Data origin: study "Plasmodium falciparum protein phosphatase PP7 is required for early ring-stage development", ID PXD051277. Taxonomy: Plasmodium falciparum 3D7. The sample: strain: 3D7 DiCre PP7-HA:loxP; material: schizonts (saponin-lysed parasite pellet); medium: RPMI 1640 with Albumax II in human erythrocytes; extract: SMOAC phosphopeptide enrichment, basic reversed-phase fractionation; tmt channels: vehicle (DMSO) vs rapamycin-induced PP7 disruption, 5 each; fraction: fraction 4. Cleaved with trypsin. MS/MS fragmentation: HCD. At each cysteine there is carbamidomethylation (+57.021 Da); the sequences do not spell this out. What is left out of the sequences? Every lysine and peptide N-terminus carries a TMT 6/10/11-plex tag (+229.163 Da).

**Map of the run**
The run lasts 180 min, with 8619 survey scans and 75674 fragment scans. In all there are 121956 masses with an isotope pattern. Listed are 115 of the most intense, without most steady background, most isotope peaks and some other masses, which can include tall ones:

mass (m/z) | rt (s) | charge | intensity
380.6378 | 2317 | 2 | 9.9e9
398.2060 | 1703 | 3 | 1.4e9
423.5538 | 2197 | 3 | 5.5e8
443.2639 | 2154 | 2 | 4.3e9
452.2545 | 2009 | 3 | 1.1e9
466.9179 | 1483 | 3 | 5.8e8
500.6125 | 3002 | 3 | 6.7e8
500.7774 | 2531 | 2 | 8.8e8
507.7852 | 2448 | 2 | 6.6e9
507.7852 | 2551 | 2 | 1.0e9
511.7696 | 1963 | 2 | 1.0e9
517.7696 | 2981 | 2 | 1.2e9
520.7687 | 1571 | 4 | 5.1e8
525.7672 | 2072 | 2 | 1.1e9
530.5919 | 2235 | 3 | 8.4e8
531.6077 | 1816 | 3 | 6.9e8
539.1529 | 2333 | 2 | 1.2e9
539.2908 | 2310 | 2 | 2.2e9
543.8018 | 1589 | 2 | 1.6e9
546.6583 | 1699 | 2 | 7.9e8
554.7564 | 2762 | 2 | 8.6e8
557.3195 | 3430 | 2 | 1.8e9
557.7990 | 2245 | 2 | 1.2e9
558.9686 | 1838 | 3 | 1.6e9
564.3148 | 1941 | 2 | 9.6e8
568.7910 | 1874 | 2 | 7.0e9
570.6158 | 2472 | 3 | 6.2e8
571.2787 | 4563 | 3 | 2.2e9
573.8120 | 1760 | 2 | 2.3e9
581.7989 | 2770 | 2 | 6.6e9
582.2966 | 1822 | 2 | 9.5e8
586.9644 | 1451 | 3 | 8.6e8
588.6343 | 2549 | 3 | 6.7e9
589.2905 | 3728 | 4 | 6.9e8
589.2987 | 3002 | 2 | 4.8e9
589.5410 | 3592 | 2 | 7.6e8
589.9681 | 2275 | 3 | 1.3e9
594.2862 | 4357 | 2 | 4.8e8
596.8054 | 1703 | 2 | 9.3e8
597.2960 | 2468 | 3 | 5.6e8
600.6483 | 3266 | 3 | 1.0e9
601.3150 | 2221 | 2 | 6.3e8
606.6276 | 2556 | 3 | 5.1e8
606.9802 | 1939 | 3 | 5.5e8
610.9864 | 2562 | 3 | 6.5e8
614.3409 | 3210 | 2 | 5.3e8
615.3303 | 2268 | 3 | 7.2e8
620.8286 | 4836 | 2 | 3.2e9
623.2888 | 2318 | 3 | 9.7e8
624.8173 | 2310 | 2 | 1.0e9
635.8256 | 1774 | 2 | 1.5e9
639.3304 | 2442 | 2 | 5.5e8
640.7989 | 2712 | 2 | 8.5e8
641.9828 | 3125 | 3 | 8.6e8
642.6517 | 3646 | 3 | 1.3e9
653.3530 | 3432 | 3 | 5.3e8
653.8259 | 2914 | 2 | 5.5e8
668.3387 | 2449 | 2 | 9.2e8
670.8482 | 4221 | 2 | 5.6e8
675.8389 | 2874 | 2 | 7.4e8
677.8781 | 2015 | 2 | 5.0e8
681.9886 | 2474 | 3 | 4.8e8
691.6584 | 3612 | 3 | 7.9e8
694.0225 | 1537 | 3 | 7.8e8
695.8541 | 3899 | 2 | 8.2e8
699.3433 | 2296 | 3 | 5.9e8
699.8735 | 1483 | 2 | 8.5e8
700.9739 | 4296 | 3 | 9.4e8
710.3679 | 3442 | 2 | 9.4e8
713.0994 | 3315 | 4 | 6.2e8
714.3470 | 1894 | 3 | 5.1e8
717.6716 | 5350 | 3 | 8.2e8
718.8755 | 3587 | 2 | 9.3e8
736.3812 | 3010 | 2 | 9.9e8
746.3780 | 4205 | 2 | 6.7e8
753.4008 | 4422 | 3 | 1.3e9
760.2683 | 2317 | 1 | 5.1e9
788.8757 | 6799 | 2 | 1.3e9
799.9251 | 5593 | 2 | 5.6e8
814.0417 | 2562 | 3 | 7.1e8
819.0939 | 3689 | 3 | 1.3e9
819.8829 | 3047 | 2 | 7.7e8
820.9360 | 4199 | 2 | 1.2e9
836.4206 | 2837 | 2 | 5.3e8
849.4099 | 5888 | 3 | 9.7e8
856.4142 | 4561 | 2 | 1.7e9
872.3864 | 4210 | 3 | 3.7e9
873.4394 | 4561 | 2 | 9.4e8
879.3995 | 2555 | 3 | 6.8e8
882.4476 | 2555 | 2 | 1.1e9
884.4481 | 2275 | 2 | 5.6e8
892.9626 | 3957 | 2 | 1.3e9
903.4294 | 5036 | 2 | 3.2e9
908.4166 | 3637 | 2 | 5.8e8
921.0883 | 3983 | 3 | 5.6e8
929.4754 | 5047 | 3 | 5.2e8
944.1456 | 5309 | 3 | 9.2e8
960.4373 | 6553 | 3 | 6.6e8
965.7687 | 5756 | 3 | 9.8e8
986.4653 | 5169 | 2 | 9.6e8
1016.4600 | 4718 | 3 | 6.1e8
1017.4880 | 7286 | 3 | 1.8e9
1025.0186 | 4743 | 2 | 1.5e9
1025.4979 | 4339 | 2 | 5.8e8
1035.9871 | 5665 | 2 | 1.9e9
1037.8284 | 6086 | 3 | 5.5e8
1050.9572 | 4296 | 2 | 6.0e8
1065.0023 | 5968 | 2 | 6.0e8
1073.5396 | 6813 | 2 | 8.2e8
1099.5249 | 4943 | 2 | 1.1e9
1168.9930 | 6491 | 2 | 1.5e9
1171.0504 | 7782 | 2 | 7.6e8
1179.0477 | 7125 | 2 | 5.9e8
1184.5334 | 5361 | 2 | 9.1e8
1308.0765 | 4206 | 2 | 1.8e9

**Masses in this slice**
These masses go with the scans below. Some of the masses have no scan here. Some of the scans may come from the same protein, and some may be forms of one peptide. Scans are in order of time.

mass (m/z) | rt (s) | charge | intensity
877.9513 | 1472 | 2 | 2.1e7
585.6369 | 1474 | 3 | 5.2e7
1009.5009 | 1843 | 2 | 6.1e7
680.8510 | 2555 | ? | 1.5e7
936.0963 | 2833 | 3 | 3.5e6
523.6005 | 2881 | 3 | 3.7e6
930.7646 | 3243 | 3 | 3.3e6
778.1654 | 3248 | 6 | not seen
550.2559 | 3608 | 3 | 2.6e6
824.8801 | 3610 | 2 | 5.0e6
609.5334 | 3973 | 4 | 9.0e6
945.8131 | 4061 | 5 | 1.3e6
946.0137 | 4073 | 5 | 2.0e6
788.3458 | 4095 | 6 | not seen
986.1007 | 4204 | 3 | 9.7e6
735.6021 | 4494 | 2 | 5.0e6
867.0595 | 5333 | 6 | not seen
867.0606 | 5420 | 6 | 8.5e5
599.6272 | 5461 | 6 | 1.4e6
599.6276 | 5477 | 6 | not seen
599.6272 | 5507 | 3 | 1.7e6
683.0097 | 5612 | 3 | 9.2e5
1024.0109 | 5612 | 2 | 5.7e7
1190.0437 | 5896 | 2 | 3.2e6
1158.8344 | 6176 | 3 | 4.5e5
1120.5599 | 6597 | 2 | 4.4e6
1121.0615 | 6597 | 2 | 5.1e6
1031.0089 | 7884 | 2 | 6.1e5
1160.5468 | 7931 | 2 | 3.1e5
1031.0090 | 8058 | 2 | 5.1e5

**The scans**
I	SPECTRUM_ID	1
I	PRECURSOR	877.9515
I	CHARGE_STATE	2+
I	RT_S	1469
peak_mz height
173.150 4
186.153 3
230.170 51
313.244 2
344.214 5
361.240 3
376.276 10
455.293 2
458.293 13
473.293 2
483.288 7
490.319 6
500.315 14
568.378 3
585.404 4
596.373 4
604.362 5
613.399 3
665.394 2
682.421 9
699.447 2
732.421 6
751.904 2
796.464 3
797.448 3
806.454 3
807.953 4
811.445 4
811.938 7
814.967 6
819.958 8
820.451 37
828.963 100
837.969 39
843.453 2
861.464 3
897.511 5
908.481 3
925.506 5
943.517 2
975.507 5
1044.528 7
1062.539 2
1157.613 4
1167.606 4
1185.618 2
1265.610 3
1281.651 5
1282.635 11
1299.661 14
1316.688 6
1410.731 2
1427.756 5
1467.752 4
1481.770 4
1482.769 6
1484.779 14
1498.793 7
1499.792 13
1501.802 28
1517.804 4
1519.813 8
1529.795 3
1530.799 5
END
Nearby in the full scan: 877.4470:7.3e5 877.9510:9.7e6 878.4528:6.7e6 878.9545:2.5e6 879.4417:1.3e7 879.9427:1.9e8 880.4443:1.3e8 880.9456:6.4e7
Explained peaks: 828.96 prec-H3PO4 2+; 230.17 tag ion; 500.32 b2; 376.28 y1; 682.42 b4-H3PO4; 483.29 b2-NH3; 1044.53 y7-H3PO4; 490.32 y2; 732.42 y4; 925.51 b6-H3PO4; 604.36 y3; 344.21 b1; 975.51 y6; 1281.65 b9-H3PO4; 1157.61 y8-H3PO4; 585.40 a3; 596.37 b3-NH3; 1167.61 b8-H3PO4; 796.46 b5-H3PO4; 613.40 b3; 861.46 y5; 473.29 y2-NH3; 843.45 y5-H2O
Candidate: NRIS[Phospho]NEQNNK
Posterior probability: 99%
Runners-up: nothing close

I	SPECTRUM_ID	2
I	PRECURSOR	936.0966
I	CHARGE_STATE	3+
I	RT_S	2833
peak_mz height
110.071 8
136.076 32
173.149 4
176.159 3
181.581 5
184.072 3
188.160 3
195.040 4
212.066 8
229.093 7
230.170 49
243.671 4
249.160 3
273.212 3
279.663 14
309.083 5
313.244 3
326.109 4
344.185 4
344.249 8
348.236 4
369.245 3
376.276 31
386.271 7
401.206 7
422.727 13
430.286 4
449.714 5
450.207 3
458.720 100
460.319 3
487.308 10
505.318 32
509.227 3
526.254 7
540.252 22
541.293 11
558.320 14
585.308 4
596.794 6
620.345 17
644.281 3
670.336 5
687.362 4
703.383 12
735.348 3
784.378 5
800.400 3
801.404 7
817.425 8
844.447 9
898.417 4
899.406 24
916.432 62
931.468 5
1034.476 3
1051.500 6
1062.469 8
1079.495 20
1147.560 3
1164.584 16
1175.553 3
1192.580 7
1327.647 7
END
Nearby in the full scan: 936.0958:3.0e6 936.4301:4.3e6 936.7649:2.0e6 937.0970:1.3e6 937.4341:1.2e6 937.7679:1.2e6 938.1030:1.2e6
Explained peaks: 458.72 b6 2+; 916.43 b6; 230.17 tag ion; 505.32 y2; 136.08 Imm-Y; 376.28 y1; 899.41 b6-NH3; 540.25 b7 2+; 1079.50 b7; 620.35 y3; 1164.58 a8; 279.66 b3 2+; 558.32 b3; 703.38 y4-CH4SO; 541.29 b3-NH3; 487.31 y2-H2O; 1062.47 b7-NH3; 817.43 y5-CH4SO; 401.21 b5 2+; 801.40 b5; 1192.58 b8; 229.09 int. NN; 386.27 b1; 596.79 b8 2+; 1051.50 a7; 931.47 y6-CH4SO; 670.34 b4-NH3; 784.38 b5-NH3; 449.71 b6-H2O 2+; 687.36 b4; 898.42 b6-H2O; 344.19 b4 2+; 1175.55 b8-NH3; 450.21 b6-NH3 2+; 735.35 b10 2+
Candidate: RGDENDYIYNNNNNNM[Oxidation]DEK
Posterior probability: 99%
Runners-up: nothing close

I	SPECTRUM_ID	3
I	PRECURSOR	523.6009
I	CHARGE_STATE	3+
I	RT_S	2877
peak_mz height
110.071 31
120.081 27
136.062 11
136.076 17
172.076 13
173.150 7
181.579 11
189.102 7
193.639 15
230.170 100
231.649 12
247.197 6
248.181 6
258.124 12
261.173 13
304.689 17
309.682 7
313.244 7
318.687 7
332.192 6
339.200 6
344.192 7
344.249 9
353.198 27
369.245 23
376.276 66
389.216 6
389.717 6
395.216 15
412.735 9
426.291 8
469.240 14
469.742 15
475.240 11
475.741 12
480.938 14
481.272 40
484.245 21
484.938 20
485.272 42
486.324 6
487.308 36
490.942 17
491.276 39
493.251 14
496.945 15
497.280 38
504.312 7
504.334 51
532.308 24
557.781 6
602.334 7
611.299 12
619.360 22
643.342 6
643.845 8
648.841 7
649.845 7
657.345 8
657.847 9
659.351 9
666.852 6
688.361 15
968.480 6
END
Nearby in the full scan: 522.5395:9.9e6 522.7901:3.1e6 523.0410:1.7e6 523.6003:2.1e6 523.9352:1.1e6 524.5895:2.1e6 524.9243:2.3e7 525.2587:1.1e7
Explained peaks: 230.17 tag ion; 376.28 y1; 504.33 y2; 487.31 y2-NH3; 353.20 b4-H3PO4 2+; 120.08 Imm-F; 532.31 b2-NH3; 619.36 y3; 484.25 b6-H3PO4 2+; 136.08 Imm-Y; 490.94 prec-H3PO4 3+; 193.64 b1 2+; 309.68 b3-H3PO4 2+; 602.33 y3-NH3; 486.32 y2-H2O
Candidate: RYS[Phospho]SFDQK
Posterior probability: 60%
Runners-up: RYSS[Phospho]FDQK, 35%

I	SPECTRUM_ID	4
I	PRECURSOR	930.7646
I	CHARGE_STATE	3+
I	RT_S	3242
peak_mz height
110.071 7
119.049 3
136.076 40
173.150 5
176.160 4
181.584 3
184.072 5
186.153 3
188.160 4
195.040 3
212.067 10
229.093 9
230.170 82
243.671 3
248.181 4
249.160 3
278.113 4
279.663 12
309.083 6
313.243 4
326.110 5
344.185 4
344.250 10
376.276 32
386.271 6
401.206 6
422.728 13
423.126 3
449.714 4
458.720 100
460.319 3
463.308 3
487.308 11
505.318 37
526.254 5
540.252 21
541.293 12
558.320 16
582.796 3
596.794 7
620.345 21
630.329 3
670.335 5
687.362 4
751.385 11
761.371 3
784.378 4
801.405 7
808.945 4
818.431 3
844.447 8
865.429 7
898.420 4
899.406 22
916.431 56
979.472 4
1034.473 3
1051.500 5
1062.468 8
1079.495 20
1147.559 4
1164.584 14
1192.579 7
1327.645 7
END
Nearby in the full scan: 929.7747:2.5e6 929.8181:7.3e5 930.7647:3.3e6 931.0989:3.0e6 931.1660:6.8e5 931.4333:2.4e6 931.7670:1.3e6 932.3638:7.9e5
Relative to scan 2, this peptide measures about 16.00 Da lighter. Recurring here: scan 2's b6 2+, b7, b7 2+, b8, b8 2+, y1, y2 and y3.
Explained peaks: 458.72 b6 2+; 230.17 tag ion; 916.43 b6; 136.08 Imm-Y; 505.32 y2; 376.28 y1; 899.41 b6-NH3; 540.25 b7 2+; 620.35 y3; 1079.50 b7; 558.32 b3; 1164.58 a8; 541.29 b3-NH3; 279.66 b3 2+; 487.31 y2-H2O; 751.39 y4; 229.09 int. NN; 1062.47 b7-NH3; 865.43 y5; 801.41 b5; 596.79 b8 2+; 1192.58 b8; 401.21 b5 2+; 386.27 b1; 1051.50 a7; 670.34 b4-NH3; 344.19 b4 2+; 784.38 b5-NH3; 278.11 int. YN; 687.36 b4; 449.71 b6-H2O 2+; 979.47 y6; 898.42 b6-H2O
Candidate: RGDENDYIYNNNNNNMDEK
Posterior probability: 99%
Runners-up: nothing close

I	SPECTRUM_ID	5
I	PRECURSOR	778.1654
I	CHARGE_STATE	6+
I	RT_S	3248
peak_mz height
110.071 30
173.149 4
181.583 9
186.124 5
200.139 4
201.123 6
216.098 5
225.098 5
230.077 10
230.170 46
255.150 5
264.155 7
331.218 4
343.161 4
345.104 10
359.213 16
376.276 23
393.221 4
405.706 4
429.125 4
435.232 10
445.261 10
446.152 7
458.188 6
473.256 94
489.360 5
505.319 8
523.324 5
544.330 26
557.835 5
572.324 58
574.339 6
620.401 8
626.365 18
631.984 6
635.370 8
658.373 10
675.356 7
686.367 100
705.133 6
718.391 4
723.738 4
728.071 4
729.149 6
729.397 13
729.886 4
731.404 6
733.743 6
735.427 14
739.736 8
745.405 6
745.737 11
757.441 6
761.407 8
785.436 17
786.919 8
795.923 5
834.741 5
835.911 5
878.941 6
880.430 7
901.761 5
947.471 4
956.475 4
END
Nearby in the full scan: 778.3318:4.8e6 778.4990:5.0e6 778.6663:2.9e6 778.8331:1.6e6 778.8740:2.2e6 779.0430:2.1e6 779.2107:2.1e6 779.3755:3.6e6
Explained peaks: -
Candidate: no confident match

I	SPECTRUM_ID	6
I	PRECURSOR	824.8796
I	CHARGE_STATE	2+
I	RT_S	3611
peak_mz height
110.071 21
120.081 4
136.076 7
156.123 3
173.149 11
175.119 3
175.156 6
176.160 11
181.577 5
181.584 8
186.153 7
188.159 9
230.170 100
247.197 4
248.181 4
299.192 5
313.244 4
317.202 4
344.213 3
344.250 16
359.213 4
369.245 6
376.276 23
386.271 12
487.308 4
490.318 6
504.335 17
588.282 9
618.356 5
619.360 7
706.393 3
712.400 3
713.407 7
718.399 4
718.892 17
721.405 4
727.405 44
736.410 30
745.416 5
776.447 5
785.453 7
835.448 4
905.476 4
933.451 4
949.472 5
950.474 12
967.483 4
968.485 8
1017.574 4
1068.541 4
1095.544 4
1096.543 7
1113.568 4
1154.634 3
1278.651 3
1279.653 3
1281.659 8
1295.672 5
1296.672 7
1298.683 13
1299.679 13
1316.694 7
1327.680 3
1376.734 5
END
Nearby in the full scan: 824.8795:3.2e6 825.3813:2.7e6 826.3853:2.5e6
Explained peaks: 230.17 tag ion; 376.28 y1; 504.34 y2; 386.27 b1; 136.08 Imm-Y; 619.36 y3; 618.36 b3-H3PO4; 120.08 Imm-F; 487.31 y2-NH3; 835.45 y5-H3PO4
Candidate: RYS[Phospho]S[Phospho]FDQK
Posterior probability: 90%
Runners-up: nothing close

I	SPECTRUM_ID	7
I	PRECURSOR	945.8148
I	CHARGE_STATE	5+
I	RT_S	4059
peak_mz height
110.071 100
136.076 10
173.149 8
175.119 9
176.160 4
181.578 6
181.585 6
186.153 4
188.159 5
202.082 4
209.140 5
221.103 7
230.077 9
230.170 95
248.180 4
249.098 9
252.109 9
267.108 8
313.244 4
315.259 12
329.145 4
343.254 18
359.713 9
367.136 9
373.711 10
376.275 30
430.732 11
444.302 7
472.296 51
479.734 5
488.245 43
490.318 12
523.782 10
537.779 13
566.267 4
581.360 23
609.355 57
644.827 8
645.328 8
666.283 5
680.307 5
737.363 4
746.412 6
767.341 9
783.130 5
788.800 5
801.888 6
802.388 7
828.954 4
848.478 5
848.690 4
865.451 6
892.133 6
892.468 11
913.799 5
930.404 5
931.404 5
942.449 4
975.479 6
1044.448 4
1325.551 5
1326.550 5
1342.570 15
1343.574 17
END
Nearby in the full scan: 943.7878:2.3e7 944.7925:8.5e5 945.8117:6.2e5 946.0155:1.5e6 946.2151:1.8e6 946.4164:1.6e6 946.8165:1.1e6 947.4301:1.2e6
Explained peaks: 110.07 Imm-H; 230.17 tag ion; 609.36 b3; 472.30 b2; 488.25 b6 2+; 581.36 a3; 343.25 b1; 1343.57 y11 M+1; 1342.57 y11; 537.78 b7 2+; 315.26 a1; 430.73 b5 2+; 136.08 Imm-Y; 373.71 b4 2+; 249.10 int. EH-H2O; 230.08 int. ND; 767.34 y6; 252.11 int. HN; 175.12 y1; 367.14 int. HND; 267.11 int. EH; 645.33 b9 2+ M+1; 644.83 b9 2+; 802.39 b12 2+ M+1; 444.30 a2; 801.89 b12 2+; 746.41 b4; 975.48 b6; 931.40 y7 M+1; 680.31 y5; 479.73 b6-NH3 2+; 930.40 y7; 1326.55 y11-NH3 M+1; 1325.55 y11-NH3; 1044.45 y8; 737.36 b11 2+; 329.15 int. NDV; 566.27 y4; 202.08 int. SN
Candidate: IEHHNDVVDQGEHVQHEETS[Phospho]DKNS[Phospho]PSNNYSNYNNR
Posterior probability: 55%
Runners-up: IEHHNDVVDQGEHVQHEET[Phospho]SDKNS[Phospho]PSNNYSNYNNR, 30%; IEHHNDVVDQGEHVQHEET[Phospho]S[Phospho]DKNSPSNNYSNYNNR, 10%

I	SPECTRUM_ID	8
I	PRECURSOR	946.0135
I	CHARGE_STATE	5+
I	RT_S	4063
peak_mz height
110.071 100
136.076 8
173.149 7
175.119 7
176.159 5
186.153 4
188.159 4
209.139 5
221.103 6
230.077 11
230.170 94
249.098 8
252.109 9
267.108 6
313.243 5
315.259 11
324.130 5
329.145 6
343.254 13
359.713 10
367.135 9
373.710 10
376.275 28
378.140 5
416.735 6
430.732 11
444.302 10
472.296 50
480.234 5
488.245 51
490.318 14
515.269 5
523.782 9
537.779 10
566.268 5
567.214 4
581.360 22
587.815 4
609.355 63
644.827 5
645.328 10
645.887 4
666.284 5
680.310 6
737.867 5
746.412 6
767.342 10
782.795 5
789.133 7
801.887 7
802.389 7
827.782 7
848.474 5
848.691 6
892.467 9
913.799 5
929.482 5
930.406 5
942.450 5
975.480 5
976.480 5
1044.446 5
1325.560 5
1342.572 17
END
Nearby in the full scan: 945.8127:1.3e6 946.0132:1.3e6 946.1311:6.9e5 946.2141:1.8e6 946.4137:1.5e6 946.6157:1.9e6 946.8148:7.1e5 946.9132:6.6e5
Explained peaks: 110.07 Imm-H; 230.17 tag ion; 609.36 b3; 488.25 b6 2+; 472.30 b2; 581.36 a3; 1342.57 y11; 343.25 b1; 315.26 a1; 430.73 b5 2+; 230.08 int. ND; 537.78 b7 2+; 444.30 a2; 645.33 b9 2+ M+1; 767.34 y6; 373.71 b4 2+; 367.14 int. HND; 252.11 int. HN; 249.10 int. EH-H2O; 136.08 Imm-Y; 175.12 y1; 802.39 b12 2+ M+1; 801.89 b12 2+; 267.11 int. EH; 680.31 y5; 746.41 b4; 329.15 int. NDV; 1325.56 y11-NH3; 976.48 b6 M+1; 930.41 y7; 566.27 y4; 1044.45 y8; 644.83 b9 2+; 324.13 int. GEH; 975.48 b6
Candidate: IEHHNDVVDQGEHVQHEETS[Phospho]DKNS[Phospho]PSNNYSNYNNR via the M+1 peak
Posterior probability: 50%
Runners-up: IEHHNDVVDQGEHVQHEET[Phospho]SDKNS[Phospho]PSNNYSNYNNR via the M+1 peak, 25%; IEHHNDVVDQGEHVQHEET[Phospho]S[Phospho]DKNSPSNNYSNYNNR via the M+1 peak, 10%

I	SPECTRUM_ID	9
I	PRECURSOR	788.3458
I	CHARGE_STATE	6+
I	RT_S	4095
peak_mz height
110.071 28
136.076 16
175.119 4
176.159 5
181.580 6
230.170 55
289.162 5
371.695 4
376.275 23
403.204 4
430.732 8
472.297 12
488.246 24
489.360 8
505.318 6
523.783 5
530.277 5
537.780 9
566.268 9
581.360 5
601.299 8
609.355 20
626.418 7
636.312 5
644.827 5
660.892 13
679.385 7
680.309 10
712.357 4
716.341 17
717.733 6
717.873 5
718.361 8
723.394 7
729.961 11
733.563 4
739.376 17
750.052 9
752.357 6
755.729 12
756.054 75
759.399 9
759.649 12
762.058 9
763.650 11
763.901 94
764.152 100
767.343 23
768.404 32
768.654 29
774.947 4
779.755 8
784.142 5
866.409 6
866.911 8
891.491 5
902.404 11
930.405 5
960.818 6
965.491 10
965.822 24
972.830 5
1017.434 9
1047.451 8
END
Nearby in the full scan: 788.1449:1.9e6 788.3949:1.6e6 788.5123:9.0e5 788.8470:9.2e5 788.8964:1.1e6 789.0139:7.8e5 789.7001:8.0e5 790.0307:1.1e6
Explained peaks: 230.17 tag ion; 110.07 Imm-H; 488.25 b6 2+; 767.34 y6; 609.36 b3; 136.08 Imm-Y; 472.30 b2; 680.31 y5; 566.27 y4; 537.78 b7 2+; 430.73 b5 2+; 930.41 y7; 289.16 y2; 644.83 b9 2+; 636.31 b9-NH3 2+; 581.36 a3; 175.12 y1; 403.20 y3
Candidate: IEHHNDVVDQGEHVQHEETSDKNS[Phospho]PS[Phospho]NNYSNYNNR
Posterior probability: 35%
Runners-up: IEHHNDVVDQGEHVQHEETS[Phospho]DKNS[Phospho]PSNNYSNYNNR, 20%; IEHHNDVVDQGEHVQHEETS[Phospho]DKNSPS[Phospho]NNYSNYNNR, 10%; IEHHNDVVDQGEHVQHEET[Phospho]SDKNS[Phospho]PSNNYSNYNNR, 10%

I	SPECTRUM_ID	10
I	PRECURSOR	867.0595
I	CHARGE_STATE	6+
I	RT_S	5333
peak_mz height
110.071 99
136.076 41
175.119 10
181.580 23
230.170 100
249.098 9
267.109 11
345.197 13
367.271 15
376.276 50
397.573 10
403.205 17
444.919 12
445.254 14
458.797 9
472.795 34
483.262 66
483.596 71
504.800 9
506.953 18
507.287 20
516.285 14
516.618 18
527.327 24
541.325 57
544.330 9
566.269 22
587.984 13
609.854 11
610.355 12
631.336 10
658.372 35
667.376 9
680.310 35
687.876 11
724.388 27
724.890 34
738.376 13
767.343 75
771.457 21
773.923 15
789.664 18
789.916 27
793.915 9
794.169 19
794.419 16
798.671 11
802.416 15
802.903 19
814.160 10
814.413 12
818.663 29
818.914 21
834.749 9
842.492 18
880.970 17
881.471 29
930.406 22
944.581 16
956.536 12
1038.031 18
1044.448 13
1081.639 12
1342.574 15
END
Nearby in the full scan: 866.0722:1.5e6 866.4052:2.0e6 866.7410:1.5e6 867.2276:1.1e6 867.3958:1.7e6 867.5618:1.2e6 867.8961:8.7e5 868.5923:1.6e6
Explained peaks: 230.17 tag ion; 110.07 Imm-H; 767.34 y6; 483.60 b8 3+ M+1; 483.26 b8 3+; 541.33 b5 2+; 136.08 Imm-Y; 680.31 y5; 472.80 b4 2+; 724.89 b8 2+ M+1; 881.47 b11 2+ M+1; 724.39 b8 2+; 930.41 y7; 566.27 y4; 1038.03 b14 2+; 516.62 b9 3+ M+1; 880.97 b11 2+; 403.21 y3; 944.58 b4; 1342.57 y11; 773.92 b9 2+; 445.25 b7 3+ M+1; 516.29 b9 3+; 1044.45 y8; 345.20 b1; 1081.64 b5; 444.92 b7 3+; 610.36 b6 2+ M+1; 267.11 int. EH; 609.85 b6 2+; 175.12 y1; 249.10 int. EH-H2O
Candidate: DKIEHHNDVVDQGEHVQHEETS[Phospho]DKNS[Phospho]PSNNYSNYNNR
Posterior probability: 50%
Runners-up: DKIEHHNDVVDQGEHVQHEET[Phospho]SDKNS[Phospho]PSNNYSNYNNR, 30%; DKIEHHNDVVDQGEHVQHEET[Phospho]S[Phospho]DKNSPSNNYSNYNNR, 5%

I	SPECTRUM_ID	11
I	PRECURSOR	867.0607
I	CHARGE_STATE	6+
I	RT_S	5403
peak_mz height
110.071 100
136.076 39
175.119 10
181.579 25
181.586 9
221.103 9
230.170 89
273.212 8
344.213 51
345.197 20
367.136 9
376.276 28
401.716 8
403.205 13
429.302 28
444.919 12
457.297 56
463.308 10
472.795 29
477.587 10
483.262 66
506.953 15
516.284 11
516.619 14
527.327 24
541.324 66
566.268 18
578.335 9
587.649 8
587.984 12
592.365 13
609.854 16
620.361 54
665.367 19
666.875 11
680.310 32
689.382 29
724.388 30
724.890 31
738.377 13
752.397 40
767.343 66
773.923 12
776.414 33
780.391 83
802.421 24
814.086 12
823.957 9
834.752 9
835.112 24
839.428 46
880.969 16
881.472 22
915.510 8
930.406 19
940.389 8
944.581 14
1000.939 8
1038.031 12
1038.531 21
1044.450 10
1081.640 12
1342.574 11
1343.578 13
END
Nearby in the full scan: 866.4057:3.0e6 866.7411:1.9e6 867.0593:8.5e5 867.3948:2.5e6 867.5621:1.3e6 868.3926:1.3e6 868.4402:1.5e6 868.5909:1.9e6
Explained peaks: 110.07 Imm-H; 230.17 tag ion; 483.26 b8 3+; 541.32 b5 2+; 767.34 y6; 136.08 Imm-Y; 680.31 y5; 724.89 b8 2+ M+1; 724.39 b8 2+; 472.80 b4 2+; 881.47 b11 2+ M+1; 1038.53 b14 2+ M+1; 345.20 b1; 930.41 y7; 566.27 y4; 880.97 b11 2+; 609.85 b6 2+; 944.58 b4; 516.62 b9 3+ M+1; 1343.58 y11 M+1; 403.21 y3; 1081.64 b5; 773.92 b9 2+; 1038.03 b14 2+; 587.98 b11 3+ M+1; 444.92 b7 3+; 516.28 b9 3+; 1342.57 y11; 666.88 b7 2+; 1044.45 y8; 175.12 y1; 367.14 int. HND; 587.65 b11 3+
Candidate: DKIEHHNDVVDQGEHVQHEETS[Phospho]DKNS[Phospho]PSNNYSNYNNR
Posterior probability: 45%
Runners-up: DKIEHHNDVVDQGEHVQHEET[Phospho]SDKNS[Phospho]PSNNYSNYNNR, 25%; DKIEHHNDVVDQGEHVQHEET[Phospho]S[Phospho]DKNSPSNNYSNYNNR, 10%; DKIEHHNDVVDQGEHVQHEETSDKNS[Phospho]PS[Phospho]NNYSNYNNR, 5%

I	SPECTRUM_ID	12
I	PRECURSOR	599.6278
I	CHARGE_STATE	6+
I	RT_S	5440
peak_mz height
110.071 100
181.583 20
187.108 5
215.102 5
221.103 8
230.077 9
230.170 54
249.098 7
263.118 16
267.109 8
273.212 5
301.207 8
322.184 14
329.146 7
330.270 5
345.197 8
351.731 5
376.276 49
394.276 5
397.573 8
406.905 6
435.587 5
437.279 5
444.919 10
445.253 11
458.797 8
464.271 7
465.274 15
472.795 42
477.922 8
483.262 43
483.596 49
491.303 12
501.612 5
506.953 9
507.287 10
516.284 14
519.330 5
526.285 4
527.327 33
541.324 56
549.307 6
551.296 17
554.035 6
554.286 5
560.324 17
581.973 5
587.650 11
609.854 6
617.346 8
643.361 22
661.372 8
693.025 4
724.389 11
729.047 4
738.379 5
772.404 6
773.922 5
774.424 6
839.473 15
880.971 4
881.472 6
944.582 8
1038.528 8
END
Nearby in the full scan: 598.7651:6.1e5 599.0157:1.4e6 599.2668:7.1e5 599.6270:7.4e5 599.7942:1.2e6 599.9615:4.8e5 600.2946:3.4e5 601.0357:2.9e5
Explained peaks: 110.07 Imm-H; 541.32 b5 2+; 230.17 tag ion; 376.28 y1; 483.60 b8 3+ M+1; 483.26 b8 3+; 472.80 b4 2+; 560.32 y3-H3PO4; 516.28 b9 3+; 491.30 y2; 445.25 b7 3+ M+1; 587.65 b11 3+; 724.39 b8 2+; 444.92 b7 3+; 230.08 int. ND; 661.37 y4-H3PO4; 345.20 b1; 267.11 int. EH; 944.58 b4; 249.10 int. EH-H2O; 329.15 int. NDV; 609.85 b6 2+; 406.91 b6 3+; 881.47 b11 2+ M+1; 549.31 b10 3+; 774.42 b9 2+ M+1; 773.92 b9 2+; 351.73 b2 2+; 187.11 int. DV-CO; 215.10 int. DV; 880.97 b11 2+
Candidate: DKIEHHNDVVDQGEHVQHEETS[Phospho]DK
Posterior probability: 90%
Runners-up: DKIEHHNDVVDQGEHVQHEET[Phospho]SDK, 5%

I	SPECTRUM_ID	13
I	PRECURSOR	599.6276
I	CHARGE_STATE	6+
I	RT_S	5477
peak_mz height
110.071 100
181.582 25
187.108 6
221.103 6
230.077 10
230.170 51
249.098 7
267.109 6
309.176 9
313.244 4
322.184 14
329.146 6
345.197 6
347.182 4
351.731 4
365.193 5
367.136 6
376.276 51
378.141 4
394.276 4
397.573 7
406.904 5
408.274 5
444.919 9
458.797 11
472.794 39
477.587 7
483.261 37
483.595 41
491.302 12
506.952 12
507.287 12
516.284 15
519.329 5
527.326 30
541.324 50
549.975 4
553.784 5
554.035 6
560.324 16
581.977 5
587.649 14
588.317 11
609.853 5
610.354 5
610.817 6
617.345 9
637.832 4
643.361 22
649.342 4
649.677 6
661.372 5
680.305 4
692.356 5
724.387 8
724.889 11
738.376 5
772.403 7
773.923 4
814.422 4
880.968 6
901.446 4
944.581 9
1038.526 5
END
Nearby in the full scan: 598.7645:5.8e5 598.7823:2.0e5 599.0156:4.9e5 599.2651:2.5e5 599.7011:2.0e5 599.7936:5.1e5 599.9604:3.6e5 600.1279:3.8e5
Same precursor as scan 12. Recurring here: scan 12's b8 2+, b8 3+, b9 2+, b9 3+, b11 2+, b11 3+, y1 and y2.
Explained peaks: 110.07 Imm-H; 230.17 tag ion; 376.28 y1; 541.32 b5 2+; 483.60 b8 3+ M+1; 472.79 b4 2+; 483.26 b8 3+; 560.32 y3-H3PO4; 516.28 b9 3+; 587.65 b11 3+; 491.30 y2; 724.89 b8 2+ M+1; 230.08 int. ND; 444.92 b7 3+; 944.58 b4; 724.39 b8 2+; 249.10 int. EH-H2O; 345.20 b1; 329.15 int. NDV; 649.68 b13 3+ M+1; 880.97 b11 2+; 267.11 int. EH; 367.14 int. HND; 661.37 y4-H3PO4; 406.90 b6 3+; 408.27 b3 2+; 610.35 b6 2+ M+1; 365.19 int. HVQ; 609.85 b6 2+; 692.36 b14 3+; 649.34 b13 3+; 773.92 b9 2+; 351.73 b2 2+
Candidate: DKIEHHNDVVDQGEHVQHEETS[Phospho]DK
Posterior probability: 90%
Runners-up: DKIEHHNDVVDQGEHVQHEET[Phospho]SDK, 10%

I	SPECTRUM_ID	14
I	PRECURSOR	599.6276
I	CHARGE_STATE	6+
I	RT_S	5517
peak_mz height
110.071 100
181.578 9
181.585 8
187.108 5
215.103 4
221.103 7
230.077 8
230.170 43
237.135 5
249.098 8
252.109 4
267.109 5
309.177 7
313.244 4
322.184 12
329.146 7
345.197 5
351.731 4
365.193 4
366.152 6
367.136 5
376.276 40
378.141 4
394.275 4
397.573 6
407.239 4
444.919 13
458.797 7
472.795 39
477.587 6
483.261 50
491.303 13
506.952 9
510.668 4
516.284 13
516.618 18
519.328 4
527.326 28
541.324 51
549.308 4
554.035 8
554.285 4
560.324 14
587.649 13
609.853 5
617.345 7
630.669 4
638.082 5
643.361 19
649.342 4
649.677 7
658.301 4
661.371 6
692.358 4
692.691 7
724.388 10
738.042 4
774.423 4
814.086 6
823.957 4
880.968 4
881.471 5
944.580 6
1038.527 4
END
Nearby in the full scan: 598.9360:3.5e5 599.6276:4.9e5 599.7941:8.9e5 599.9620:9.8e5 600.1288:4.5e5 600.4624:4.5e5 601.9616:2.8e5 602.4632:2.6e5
The same precursor as scan 13. Recurring here: scan 13's b8 3+, b9 3+, b11 2+, b11 3+, b13 3+, b14 3+, y1 and y2.
Explained peaks: 110.07 Imm-H; 541.32 b5 2+; 483.26 b8 3+; 230.17 tag ion; 376.28 y1; 472.80 b4 2+; 516.62 b9 3+ M+1; 560.32 y3-H3PO4; 491.30 y2; 444.92 b7 3+; 516.28 b9 3+; 587.65 b11 3+; 724.39 b8 2+; 230.08 int. ND; 249.10 int. EH-H2O; 329.15 int. NDV; 649.68 b13 3+ M+1; 692.69 b14 3+ M+1; 944.58 b4; 661.37 y4-H3PO4; 345.20 b1; 609.85 b6 2+; 881.47 b11 2+ M+1; 267.11 int. EH; 187.11 int. DV-CO; 367.14 int. HND; 237.14 int. HV; 252.11 int. HN; 692.36 b14 3+; 365.19 int. HVQ; 738.04 b15 3+; 658.30 y3; 649.34 b13 3+; 549.31 b10 3+; 215.10 int. DV; 880.97 b11 2+; 351.73 b2 2+
Candidate: DKIEHHNDVVDQGEHVQHEETS[Phospho]DK
Posterior probability: 98%
Runners-up: nothing close

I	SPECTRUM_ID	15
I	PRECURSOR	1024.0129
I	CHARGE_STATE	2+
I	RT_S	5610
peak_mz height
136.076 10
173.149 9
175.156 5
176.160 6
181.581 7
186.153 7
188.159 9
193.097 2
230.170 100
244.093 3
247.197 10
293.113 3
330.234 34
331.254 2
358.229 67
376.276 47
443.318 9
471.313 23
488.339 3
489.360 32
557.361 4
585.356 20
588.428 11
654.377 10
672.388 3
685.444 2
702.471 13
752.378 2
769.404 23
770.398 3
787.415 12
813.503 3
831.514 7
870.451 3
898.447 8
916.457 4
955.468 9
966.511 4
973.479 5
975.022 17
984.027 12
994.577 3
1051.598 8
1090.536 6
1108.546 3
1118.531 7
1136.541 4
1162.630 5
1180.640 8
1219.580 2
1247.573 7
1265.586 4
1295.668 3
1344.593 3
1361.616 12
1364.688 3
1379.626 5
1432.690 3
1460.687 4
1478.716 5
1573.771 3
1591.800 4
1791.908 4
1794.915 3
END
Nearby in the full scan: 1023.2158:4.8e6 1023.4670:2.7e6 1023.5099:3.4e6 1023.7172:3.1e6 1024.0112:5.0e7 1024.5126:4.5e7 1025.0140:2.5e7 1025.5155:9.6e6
Explained peaks: 230.17 tag ion; 358.23 b1; 376.28 y1; 330.23 a1; 489.36 y2; 471.31 b2; 769.40 b5-H3PO4; 585.36 b3; 975.02 prec-H3PO4 2+; 702.47 y4; 1361.62 b10-H3PO4; 588.43 y3; 136.08 Imm-Y; 654.38 b4-H3PO4; 443.32 a2; 955.47 b7-H3PO4; 1051.60 y7; 898.45 b6-H3PO4; 1180.64 y8; 831.51 y5; 1118.53 b8-H3PO4; 1247.57 b9-H3PO4; 1162.63 y8-H2O; 557.36 a3; 1460.69 b11-H3PO4; 994.58 y6; 1364.69 y10-H3PO4; 1295.67 y9; 293.11 int. YE; 813.50 y5-H2O; 244.09 int. EN; 1573.77 b12-H3PO4; 685.44 y4-NH3
Candidate: QLNS[Phospho]DEGYENVLK
Posterior probability: 99%
Runners-up: nothing close

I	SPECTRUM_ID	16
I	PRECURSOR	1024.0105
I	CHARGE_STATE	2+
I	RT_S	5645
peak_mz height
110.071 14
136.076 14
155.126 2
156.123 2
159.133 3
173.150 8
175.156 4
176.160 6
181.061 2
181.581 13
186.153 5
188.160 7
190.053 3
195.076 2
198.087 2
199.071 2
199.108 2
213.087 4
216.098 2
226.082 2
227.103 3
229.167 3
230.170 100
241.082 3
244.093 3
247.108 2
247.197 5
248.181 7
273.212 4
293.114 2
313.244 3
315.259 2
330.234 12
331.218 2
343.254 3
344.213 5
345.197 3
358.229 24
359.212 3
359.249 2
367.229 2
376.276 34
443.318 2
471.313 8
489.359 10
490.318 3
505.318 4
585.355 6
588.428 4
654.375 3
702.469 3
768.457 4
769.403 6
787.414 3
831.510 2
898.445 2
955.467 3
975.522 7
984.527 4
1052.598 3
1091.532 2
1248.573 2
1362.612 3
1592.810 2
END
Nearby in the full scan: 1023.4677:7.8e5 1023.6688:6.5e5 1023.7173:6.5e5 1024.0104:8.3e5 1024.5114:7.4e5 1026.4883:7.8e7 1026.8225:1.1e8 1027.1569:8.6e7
Same precursor as scan 15. Recurring here: that scan's b1, b2, b3, y1, y2, y3, y4 and y5.
Explained peaks: 230.17 tag ion; 376.28 y1; 358.23 b1; 136.08 Imm-Y; 330.23 a1; 489.36 y2; 471.31 b2; 585.36 b3; 769.40 b5-H3PO4; 588.43 y3; 702.47 y4; 654.38 b4-H3PO4; 955.47 b7-H3PO4; 443.32 a2; 359.25 y1-NH3; 898.45 b6-H3PO4; 831.51 y5
Candidate: QLNS[Phospho]DEGYENVLK
Posterior probability: 65%
Runners-up: QLNSDEGY[Phospho]ENVLK, 30%

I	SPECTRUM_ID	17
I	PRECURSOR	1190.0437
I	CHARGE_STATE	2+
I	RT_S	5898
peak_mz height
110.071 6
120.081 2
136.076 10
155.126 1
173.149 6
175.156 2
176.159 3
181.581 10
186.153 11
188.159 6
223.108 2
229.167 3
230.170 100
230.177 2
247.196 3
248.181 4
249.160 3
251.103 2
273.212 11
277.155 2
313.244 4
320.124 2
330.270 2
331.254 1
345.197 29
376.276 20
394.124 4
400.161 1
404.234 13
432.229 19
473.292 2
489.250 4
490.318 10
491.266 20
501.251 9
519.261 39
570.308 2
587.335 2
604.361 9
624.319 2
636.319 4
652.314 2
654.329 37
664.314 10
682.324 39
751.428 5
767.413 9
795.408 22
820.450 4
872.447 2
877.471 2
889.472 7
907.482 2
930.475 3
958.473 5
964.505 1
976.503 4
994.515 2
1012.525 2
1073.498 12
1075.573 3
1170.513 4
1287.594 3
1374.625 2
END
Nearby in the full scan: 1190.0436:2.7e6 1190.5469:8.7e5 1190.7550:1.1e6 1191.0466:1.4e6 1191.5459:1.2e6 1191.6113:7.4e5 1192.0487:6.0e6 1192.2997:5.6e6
Explained peaks: 230.17 tag ion; 682.32 b4; 519.26 b3; 654.33 a4; 345.20 b1; 795.41 b5; 376.28 y1; 491.27 a3; 432.23 b2; 404.23 a2; 1073.50 b7; 490.32 y2; 664.31 b4-H2O; 136.08 Imm-Y; 604.36 y3; 767.41 a5; 501.25 b3-H2O; 958.47 b6; 751.43 y4; 820.45 y5-H3PO4; 1170.51 b8-H2O; 394.12 int. YDD; 249.16 int. YL-CO; 930.48 a6; 1287.59 b9; 473.29 y2-NH3; 994.52 y7-H3PO4; 587.34 y3-NH3; 120.08 Imm-F; 251.10 int. SY; 277.16 int. YL; 223.11 int. SY-CO; 907.48 y6-H3PO4; 1374.63 b10
Candidate: DSSYLYDDVSSS[Phospho]FNNK
Posterior probability: 85%
Runners-up: DSSYLYDDVSS[Phospho]SFNNK, 10%

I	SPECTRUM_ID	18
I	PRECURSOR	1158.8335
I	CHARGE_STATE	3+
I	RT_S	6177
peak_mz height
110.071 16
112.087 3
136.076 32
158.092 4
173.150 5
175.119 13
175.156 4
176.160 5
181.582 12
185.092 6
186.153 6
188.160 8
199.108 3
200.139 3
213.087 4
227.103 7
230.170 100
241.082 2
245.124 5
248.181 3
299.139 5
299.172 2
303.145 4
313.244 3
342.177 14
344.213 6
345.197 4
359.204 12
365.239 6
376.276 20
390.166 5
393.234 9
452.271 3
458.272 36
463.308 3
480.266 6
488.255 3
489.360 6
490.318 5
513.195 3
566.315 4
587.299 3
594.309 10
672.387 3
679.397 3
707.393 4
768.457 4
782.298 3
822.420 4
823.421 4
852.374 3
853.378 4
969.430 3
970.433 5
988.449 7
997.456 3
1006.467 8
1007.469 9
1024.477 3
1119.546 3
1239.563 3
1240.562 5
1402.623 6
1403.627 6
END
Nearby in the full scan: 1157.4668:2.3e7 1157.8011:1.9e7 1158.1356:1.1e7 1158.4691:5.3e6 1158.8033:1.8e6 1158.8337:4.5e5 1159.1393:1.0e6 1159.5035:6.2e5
Explained peaks: 230.17 tag ion; 458.27 y4; 136.08 Imm-Y; 342.18 y3-NH3; 175.12 y1; 359.20 y3; 594.31 b3; 1007.47 b7-H3PO4 M+1; 393.23 b1; 1006.47 b7-H3PO4; 365.24 a1; 1403.63 y11 M+1; 480.27 b2; 1402.62 y11; 390.17 int. YPE; 1240.56 y10 M+1; 245.12 y2-NH3; 823.42 b5 M+1; 707.39 b4; 822.42 b5; 158.09 y1-NH3; 566.32 a3; 1239.56 y10; 679.40 a4; 452.27 a2; 112.09 Imm-R-NH3; 782.30 int. PEYYND; 1119.55 b8-H3PO4
Candidate: YSNIDS[Phospho]DIYYREEDYPEYYNDVPSR
Posterior probability: 35%
Runners-up: YSNIDSDIY[Phospho]YREEDYPEYYNDVPSR, 35%; YSNIDSDIYY[Phospho]REEDYPEYYNDVPSR, 25%

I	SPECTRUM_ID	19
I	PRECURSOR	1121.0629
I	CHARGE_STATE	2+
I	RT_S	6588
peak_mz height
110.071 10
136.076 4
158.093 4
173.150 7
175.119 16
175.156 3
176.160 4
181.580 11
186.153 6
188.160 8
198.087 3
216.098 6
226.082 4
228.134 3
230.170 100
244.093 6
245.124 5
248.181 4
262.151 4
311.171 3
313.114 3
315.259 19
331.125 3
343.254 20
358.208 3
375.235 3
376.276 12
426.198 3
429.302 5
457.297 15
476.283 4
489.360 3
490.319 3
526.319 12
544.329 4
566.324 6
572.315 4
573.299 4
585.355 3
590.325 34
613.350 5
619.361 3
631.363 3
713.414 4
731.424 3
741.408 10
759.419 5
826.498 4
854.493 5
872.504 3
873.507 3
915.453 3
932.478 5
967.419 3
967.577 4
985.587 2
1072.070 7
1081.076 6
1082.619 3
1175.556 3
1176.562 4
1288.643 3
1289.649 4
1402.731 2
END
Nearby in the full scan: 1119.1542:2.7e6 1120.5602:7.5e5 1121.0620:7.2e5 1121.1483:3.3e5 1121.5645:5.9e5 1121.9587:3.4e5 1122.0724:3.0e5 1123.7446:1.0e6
Explained peaks: 230.17 tag ion; 590.33 y5; 343.25 b1; 315.26 a1; 175.12 y1; 457.30 b2; 526.32 b3-H2O; 741.41 b5-H3PO4; 244.09 int. NE; 216.10 int. NT; 245.12 y2-NH3; 854.49 b6-H3PO4; 429.30 a2; 613.35 b4-H3PO4; 932.48 y8; 226.08 int. NE-H2O; 1176.56 y10 M+1; 1289.65 y11 M+1; 158.09 y1-NH3; 262.15 y2; 967.58 b7-H3PO4; 573.30 y5-NH3; 476.28 y4; 572.32 y5-H2O; 544.33 b3; 228.13 int. LN; 375.24 y3; 198.09 int. NT-H2O; 313.11 int. DNT-H2O; 1175.56 y10; 331.13 int. DNT; 1288.64 y11; 915.45 y8-NH3; 358.21 y3-NH3
Candidate: LNSS[Phospho]QLLNENLDNTLSR via the M+1 peak
Posterior probability: 85%
Runners-up: LNS[Phospho]SQLLNENLDNTLSR via the M+1 peak, 10%

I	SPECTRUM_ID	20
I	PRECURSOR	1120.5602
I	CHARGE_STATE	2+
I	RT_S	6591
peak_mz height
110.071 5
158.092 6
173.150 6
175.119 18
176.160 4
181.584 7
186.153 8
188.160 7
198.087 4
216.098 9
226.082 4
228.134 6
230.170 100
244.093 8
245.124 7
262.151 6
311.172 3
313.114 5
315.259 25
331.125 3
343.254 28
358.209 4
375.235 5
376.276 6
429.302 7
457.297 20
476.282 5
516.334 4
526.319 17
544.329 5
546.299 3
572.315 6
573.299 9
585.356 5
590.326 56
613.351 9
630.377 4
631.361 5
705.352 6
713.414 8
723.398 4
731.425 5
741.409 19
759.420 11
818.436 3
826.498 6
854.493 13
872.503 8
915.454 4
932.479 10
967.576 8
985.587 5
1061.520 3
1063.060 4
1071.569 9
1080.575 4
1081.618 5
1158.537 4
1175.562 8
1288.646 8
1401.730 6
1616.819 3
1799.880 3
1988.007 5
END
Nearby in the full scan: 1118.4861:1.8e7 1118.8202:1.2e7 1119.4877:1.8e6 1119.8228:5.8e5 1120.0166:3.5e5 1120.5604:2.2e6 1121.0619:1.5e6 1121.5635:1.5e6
Explained peaks: 230.17 tag ion; 590.33 y5; 343.25 b1; 315.26 a1; 457.30 b2; 741.41 b5-H3PO4; 175.12 y1; 526.32 b3-H3PO4; 854.49 b6-H3PO4; 932.48 y8; 1071.57 prec-H3PO4 2+; 613.35 b4-H3PO4; 216.10 int. SQ; 573.30 y5-NH3; 1175.56 y10; 967.58 b7-H3PO4; 1288.65 y11; 244.09 int. NE; 429.30 a2; 245.12 y2-NH3; 1401.73 y12; 228.13 int. LN; 572.32 y5-H2O; 158.09 y1-NH3; 705.35 y6; 262.15 y2; 476.28 y4; 1081.62 b8-H3PO4; 313.11 int. DNT-H2O; 375.24 y3; 226.08 int. NE-H2O; 358.21 y3-NH3; 915.45 y8-NH3; 198.09 int. SQ-H2O; 1158.54 y10-NH3; 1616.82 y14; 331.13 int. DNT; 1061.52 y9; 1799.88 y16-H3PO4; 818.44 y7
Candidate: LNS[Phospho]SQLLNENLDNTLSR
Posterior probability: 50%
Runners-up: LNSS[Phospho]QLLNENLDNTLSR, 45%

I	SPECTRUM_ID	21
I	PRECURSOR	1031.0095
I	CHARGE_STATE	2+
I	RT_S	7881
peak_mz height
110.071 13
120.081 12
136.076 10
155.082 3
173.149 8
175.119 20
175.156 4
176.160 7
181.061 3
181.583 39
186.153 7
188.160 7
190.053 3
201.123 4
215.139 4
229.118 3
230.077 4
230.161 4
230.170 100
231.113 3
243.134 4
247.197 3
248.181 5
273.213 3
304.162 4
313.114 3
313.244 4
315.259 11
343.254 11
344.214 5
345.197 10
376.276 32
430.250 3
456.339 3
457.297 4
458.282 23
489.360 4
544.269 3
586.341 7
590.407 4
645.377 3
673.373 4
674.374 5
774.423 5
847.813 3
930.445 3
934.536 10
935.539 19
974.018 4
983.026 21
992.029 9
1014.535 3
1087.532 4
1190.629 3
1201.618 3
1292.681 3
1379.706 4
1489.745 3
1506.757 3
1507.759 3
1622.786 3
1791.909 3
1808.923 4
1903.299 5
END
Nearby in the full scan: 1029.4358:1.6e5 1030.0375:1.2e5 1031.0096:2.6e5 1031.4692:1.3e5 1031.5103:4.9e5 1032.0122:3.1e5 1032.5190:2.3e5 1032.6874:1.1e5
Explained peaks: 230.17 tag ion; 458.28 b2; 175.12 y1; 120.08 Imm-F; 343.25 b1; 315.26 a1; 934.54 y8; 586.34 b3; 774.42 b5; 673.37 b4; 304.16 y2; 645.38 a4
Candidate: LDQSTAS[Phospho]N[Deamidated]GLFTVIER
Posterior probability: 70%
Runners-up: nothing close

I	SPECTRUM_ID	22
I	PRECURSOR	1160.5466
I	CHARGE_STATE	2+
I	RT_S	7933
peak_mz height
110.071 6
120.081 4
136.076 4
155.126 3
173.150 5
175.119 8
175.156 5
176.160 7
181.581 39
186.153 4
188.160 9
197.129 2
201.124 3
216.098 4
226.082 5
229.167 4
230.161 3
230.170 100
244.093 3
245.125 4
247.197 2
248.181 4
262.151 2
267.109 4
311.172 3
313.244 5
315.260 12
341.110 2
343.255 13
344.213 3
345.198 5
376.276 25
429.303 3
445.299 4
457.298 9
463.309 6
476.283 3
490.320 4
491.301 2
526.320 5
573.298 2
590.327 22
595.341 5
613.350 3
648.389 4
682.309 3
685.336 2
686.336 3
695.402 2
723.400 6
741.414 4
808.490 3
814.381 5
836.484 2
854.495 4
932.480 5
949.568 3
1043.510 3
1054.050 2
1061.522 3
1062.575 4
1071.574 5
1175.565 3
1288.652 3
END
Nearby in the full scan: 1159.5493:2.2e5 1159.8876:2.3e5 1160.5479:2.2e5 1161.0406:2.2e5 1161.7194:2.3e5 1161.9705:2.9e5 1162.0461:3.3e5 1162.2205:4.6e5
Explained peaks: 230.17 tag ion; 590.33 y5; 343.26 b1; 315.26 a1; 457.30 b2; 175.12 y1; 526.32 b3-H3PO4; 932.48 y8; 245.13 y2-NH3; 1043.51 y9-H2O; 1288.65 y11; 1175.57 y10; 1061.52 y9; 429.30 a2; 476.28 y4; 573.30 y5-NH3; 262.15 y2
Candidate: LNS[Phospho]S[Phospho]QLLNENLDNTLSR
Posterior probability: 99%
Runners-up: nothing close

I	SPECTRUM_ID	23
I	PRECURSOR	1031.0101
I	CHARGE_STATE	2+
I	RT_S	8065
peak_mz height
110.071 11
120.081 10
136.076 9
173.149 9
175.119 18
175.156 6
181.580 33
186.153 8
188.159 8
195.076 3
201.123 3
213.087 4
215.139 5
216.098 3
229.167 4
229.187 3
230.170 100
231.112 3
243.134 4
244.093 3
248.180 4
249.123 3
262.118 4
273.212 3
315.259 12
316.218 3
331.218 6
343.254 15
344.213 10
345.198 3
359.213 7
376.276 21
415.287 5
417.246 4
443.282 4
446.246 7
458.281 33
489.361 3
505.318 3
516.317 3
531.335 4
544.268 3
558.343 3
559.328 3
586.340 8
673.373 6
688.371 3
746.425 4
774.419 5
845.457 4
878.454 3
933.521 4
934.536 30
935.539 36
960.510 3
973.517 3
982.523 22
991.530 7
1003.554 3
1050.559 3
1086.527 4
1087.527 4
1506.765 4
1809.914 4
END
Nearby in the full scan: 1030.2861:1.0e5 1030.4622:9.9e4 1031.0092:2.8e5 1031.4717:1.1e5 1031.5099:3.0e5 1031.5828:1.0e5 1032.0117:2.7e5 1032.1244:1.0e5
Explained peaks: 230.17 tag ion; 458.28 b2; 934.54 y8; 175.12 y1; 343.25 b1; 315.26 a1; 120.08 Imm-F; 586.34 b3; 673.37 b4; 774.42 b5; 417.25 y3; 845.46 b6; 1087.53 b9-H3PO4 M+1; 1086.53 b9-H3PO4; 746.43 y6-H2O; 558.34 a3; 516.32 y4
Candidate: LDQSTAS[Phospho]N[Deamidated]GLFTVIER
Posterior probability: 90%
Runners-up: nothing close

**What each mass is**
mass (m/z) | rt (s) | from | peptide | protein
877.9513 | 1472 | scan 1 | NRIS[Phospho]NEQNNK | Uncharacterized protein (O97255)
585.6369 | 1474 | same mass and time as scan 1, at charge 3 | NRIS[Phospho]NEQNNK | Uncharacterized protein (O97255)
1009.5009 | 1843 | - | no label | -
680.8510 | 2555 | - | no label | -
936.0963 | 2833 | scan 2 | RGDENDYIYNNNNNNM[Oxidation]DEK | Uncharacterized protein (O97255)
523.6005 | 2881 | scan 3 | RYS[Phospho]SFDQK (site uncertain) | Uncharacterized protein (O97255)
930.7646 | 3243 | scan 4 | RGDENDYIYNNNNNNMDEK | Uncharacterized protein (O97255)
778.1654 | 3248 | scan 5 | no label | -
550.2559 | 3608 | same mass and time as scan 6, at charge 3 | RYS[Phospho]S[Phospho]FDQK | Uncharacterized protein (O97255)
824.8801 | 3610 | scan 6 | RYS[Phospho]S[Phospho]FDQK | Uncharacterized protein (O97255)
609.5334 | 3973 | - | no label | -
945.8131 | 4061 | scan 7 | IEHHNDVVDQGEHVQHEETS[Phospho]DKNS[Phospho]PSNNYSNYNNR (site uncertain) | Uncharacterized protein (O97255)
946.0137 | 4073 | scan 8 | IEHHNDVVDQGEHVQHEETS[Phospho]DKNS[Phospho]PSNNYSNYNNR via the M+1 peak (site uncertain) | Uncharacterized protein (O97255)
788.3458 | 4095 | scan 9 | IEHHNDVVDQGEHVQHEETSDKNS[Phospho]PS[Phospho]NNYSNYNNR (only a guess) | Uncharacterized protein (O97255), if the peptide is right
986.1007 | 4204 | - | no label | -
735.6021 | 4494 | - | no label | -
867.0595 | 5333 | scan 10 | DKIEHHNDVVDQGEHVQHEETS[Phospho]DKNS[Phospho]PSNNYSNYNNR (site uncertain) | Uncharacterized protein (O97255)
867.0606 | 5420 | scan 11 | DKIEHHNDVVDQGEHVQHEETS[Phospho]DKNS[Phospho]PSNNYSNYNNR (site uncertain) | Uncharacterized protein (O97255)
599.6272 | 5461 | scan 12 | DKIEHHNDVVDQGEHVQHEETS[Phospho]DK (site uncertain) | Uncharacterized protein (O97255)
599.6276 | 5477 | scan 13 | DKIEHHNDVVDQGEHVQHEETS[Phospho]DK (site uncertain) | Uncharacterized protein (O97255)
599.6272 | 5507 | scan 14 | DKIEHHNDVVDQGEHVQHEETS[Phospho]DK | Uncharacterized protein (O97255)
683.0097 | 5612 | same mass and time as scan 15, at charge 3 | QLNS[Phospho]DEGYENVLK | Uncharacterized protein (O97255)
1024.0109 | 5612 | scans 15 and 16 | QLNS[Phospho]DEGYENVLK | Uncharacterized protein (O97255)
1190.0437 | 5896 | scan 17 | DSSYLYDDVSSS[Phospho]FNNK (site uncertain) | Uncharacterized protein (O97255)
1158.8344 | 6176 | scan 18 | YSNIDS[Phospho]DIYYREEDYPEYYNDVPSR (site uncertain) | Uncharacterized protein (O97255)
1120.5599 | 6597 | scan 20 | LNS[Phospho]SQLLNENLDNTLSR (site uncertain) | Uncharacterized protein (O97255)
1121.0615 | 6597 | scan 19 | LNSS[Phospho]QLLNENLDNTLSR via the M+1 peak (site uncertain) | Uncharacterized protein (O97255)
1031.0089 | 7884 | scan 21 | LDQSTAS[Phospho]N[Deamidated]GLFTVIER (uncertain) | Uncharacterized protein (O97255), if the peptide is right
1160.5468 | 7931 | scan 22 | LNS[Phospho]S[Phospho]QLLNENLDNTLSR | Uncharacterized protein (O97255)
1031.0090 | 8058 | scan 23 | LDQSTAS[Phospho]N[Deamidated]GLFTVIER | Uncharacterized protein (O97255)

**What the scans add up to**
- Scans 1, 2, 3, 4, 6, 7, 8, 10, 11, 12, 13, 14, 15, 16, 17, 18, 19, 20, 22 and 23: 11 peptides of Uncharacterized protein (PF3D7_0307700, O97255). These scans cover residues 11-26, 87-103, 483-519, 545-557, 564-588, 707-714, 719-737, 896-905 and 985-1000 of its 1826 residues. Scans 9 and 21 may belong here too.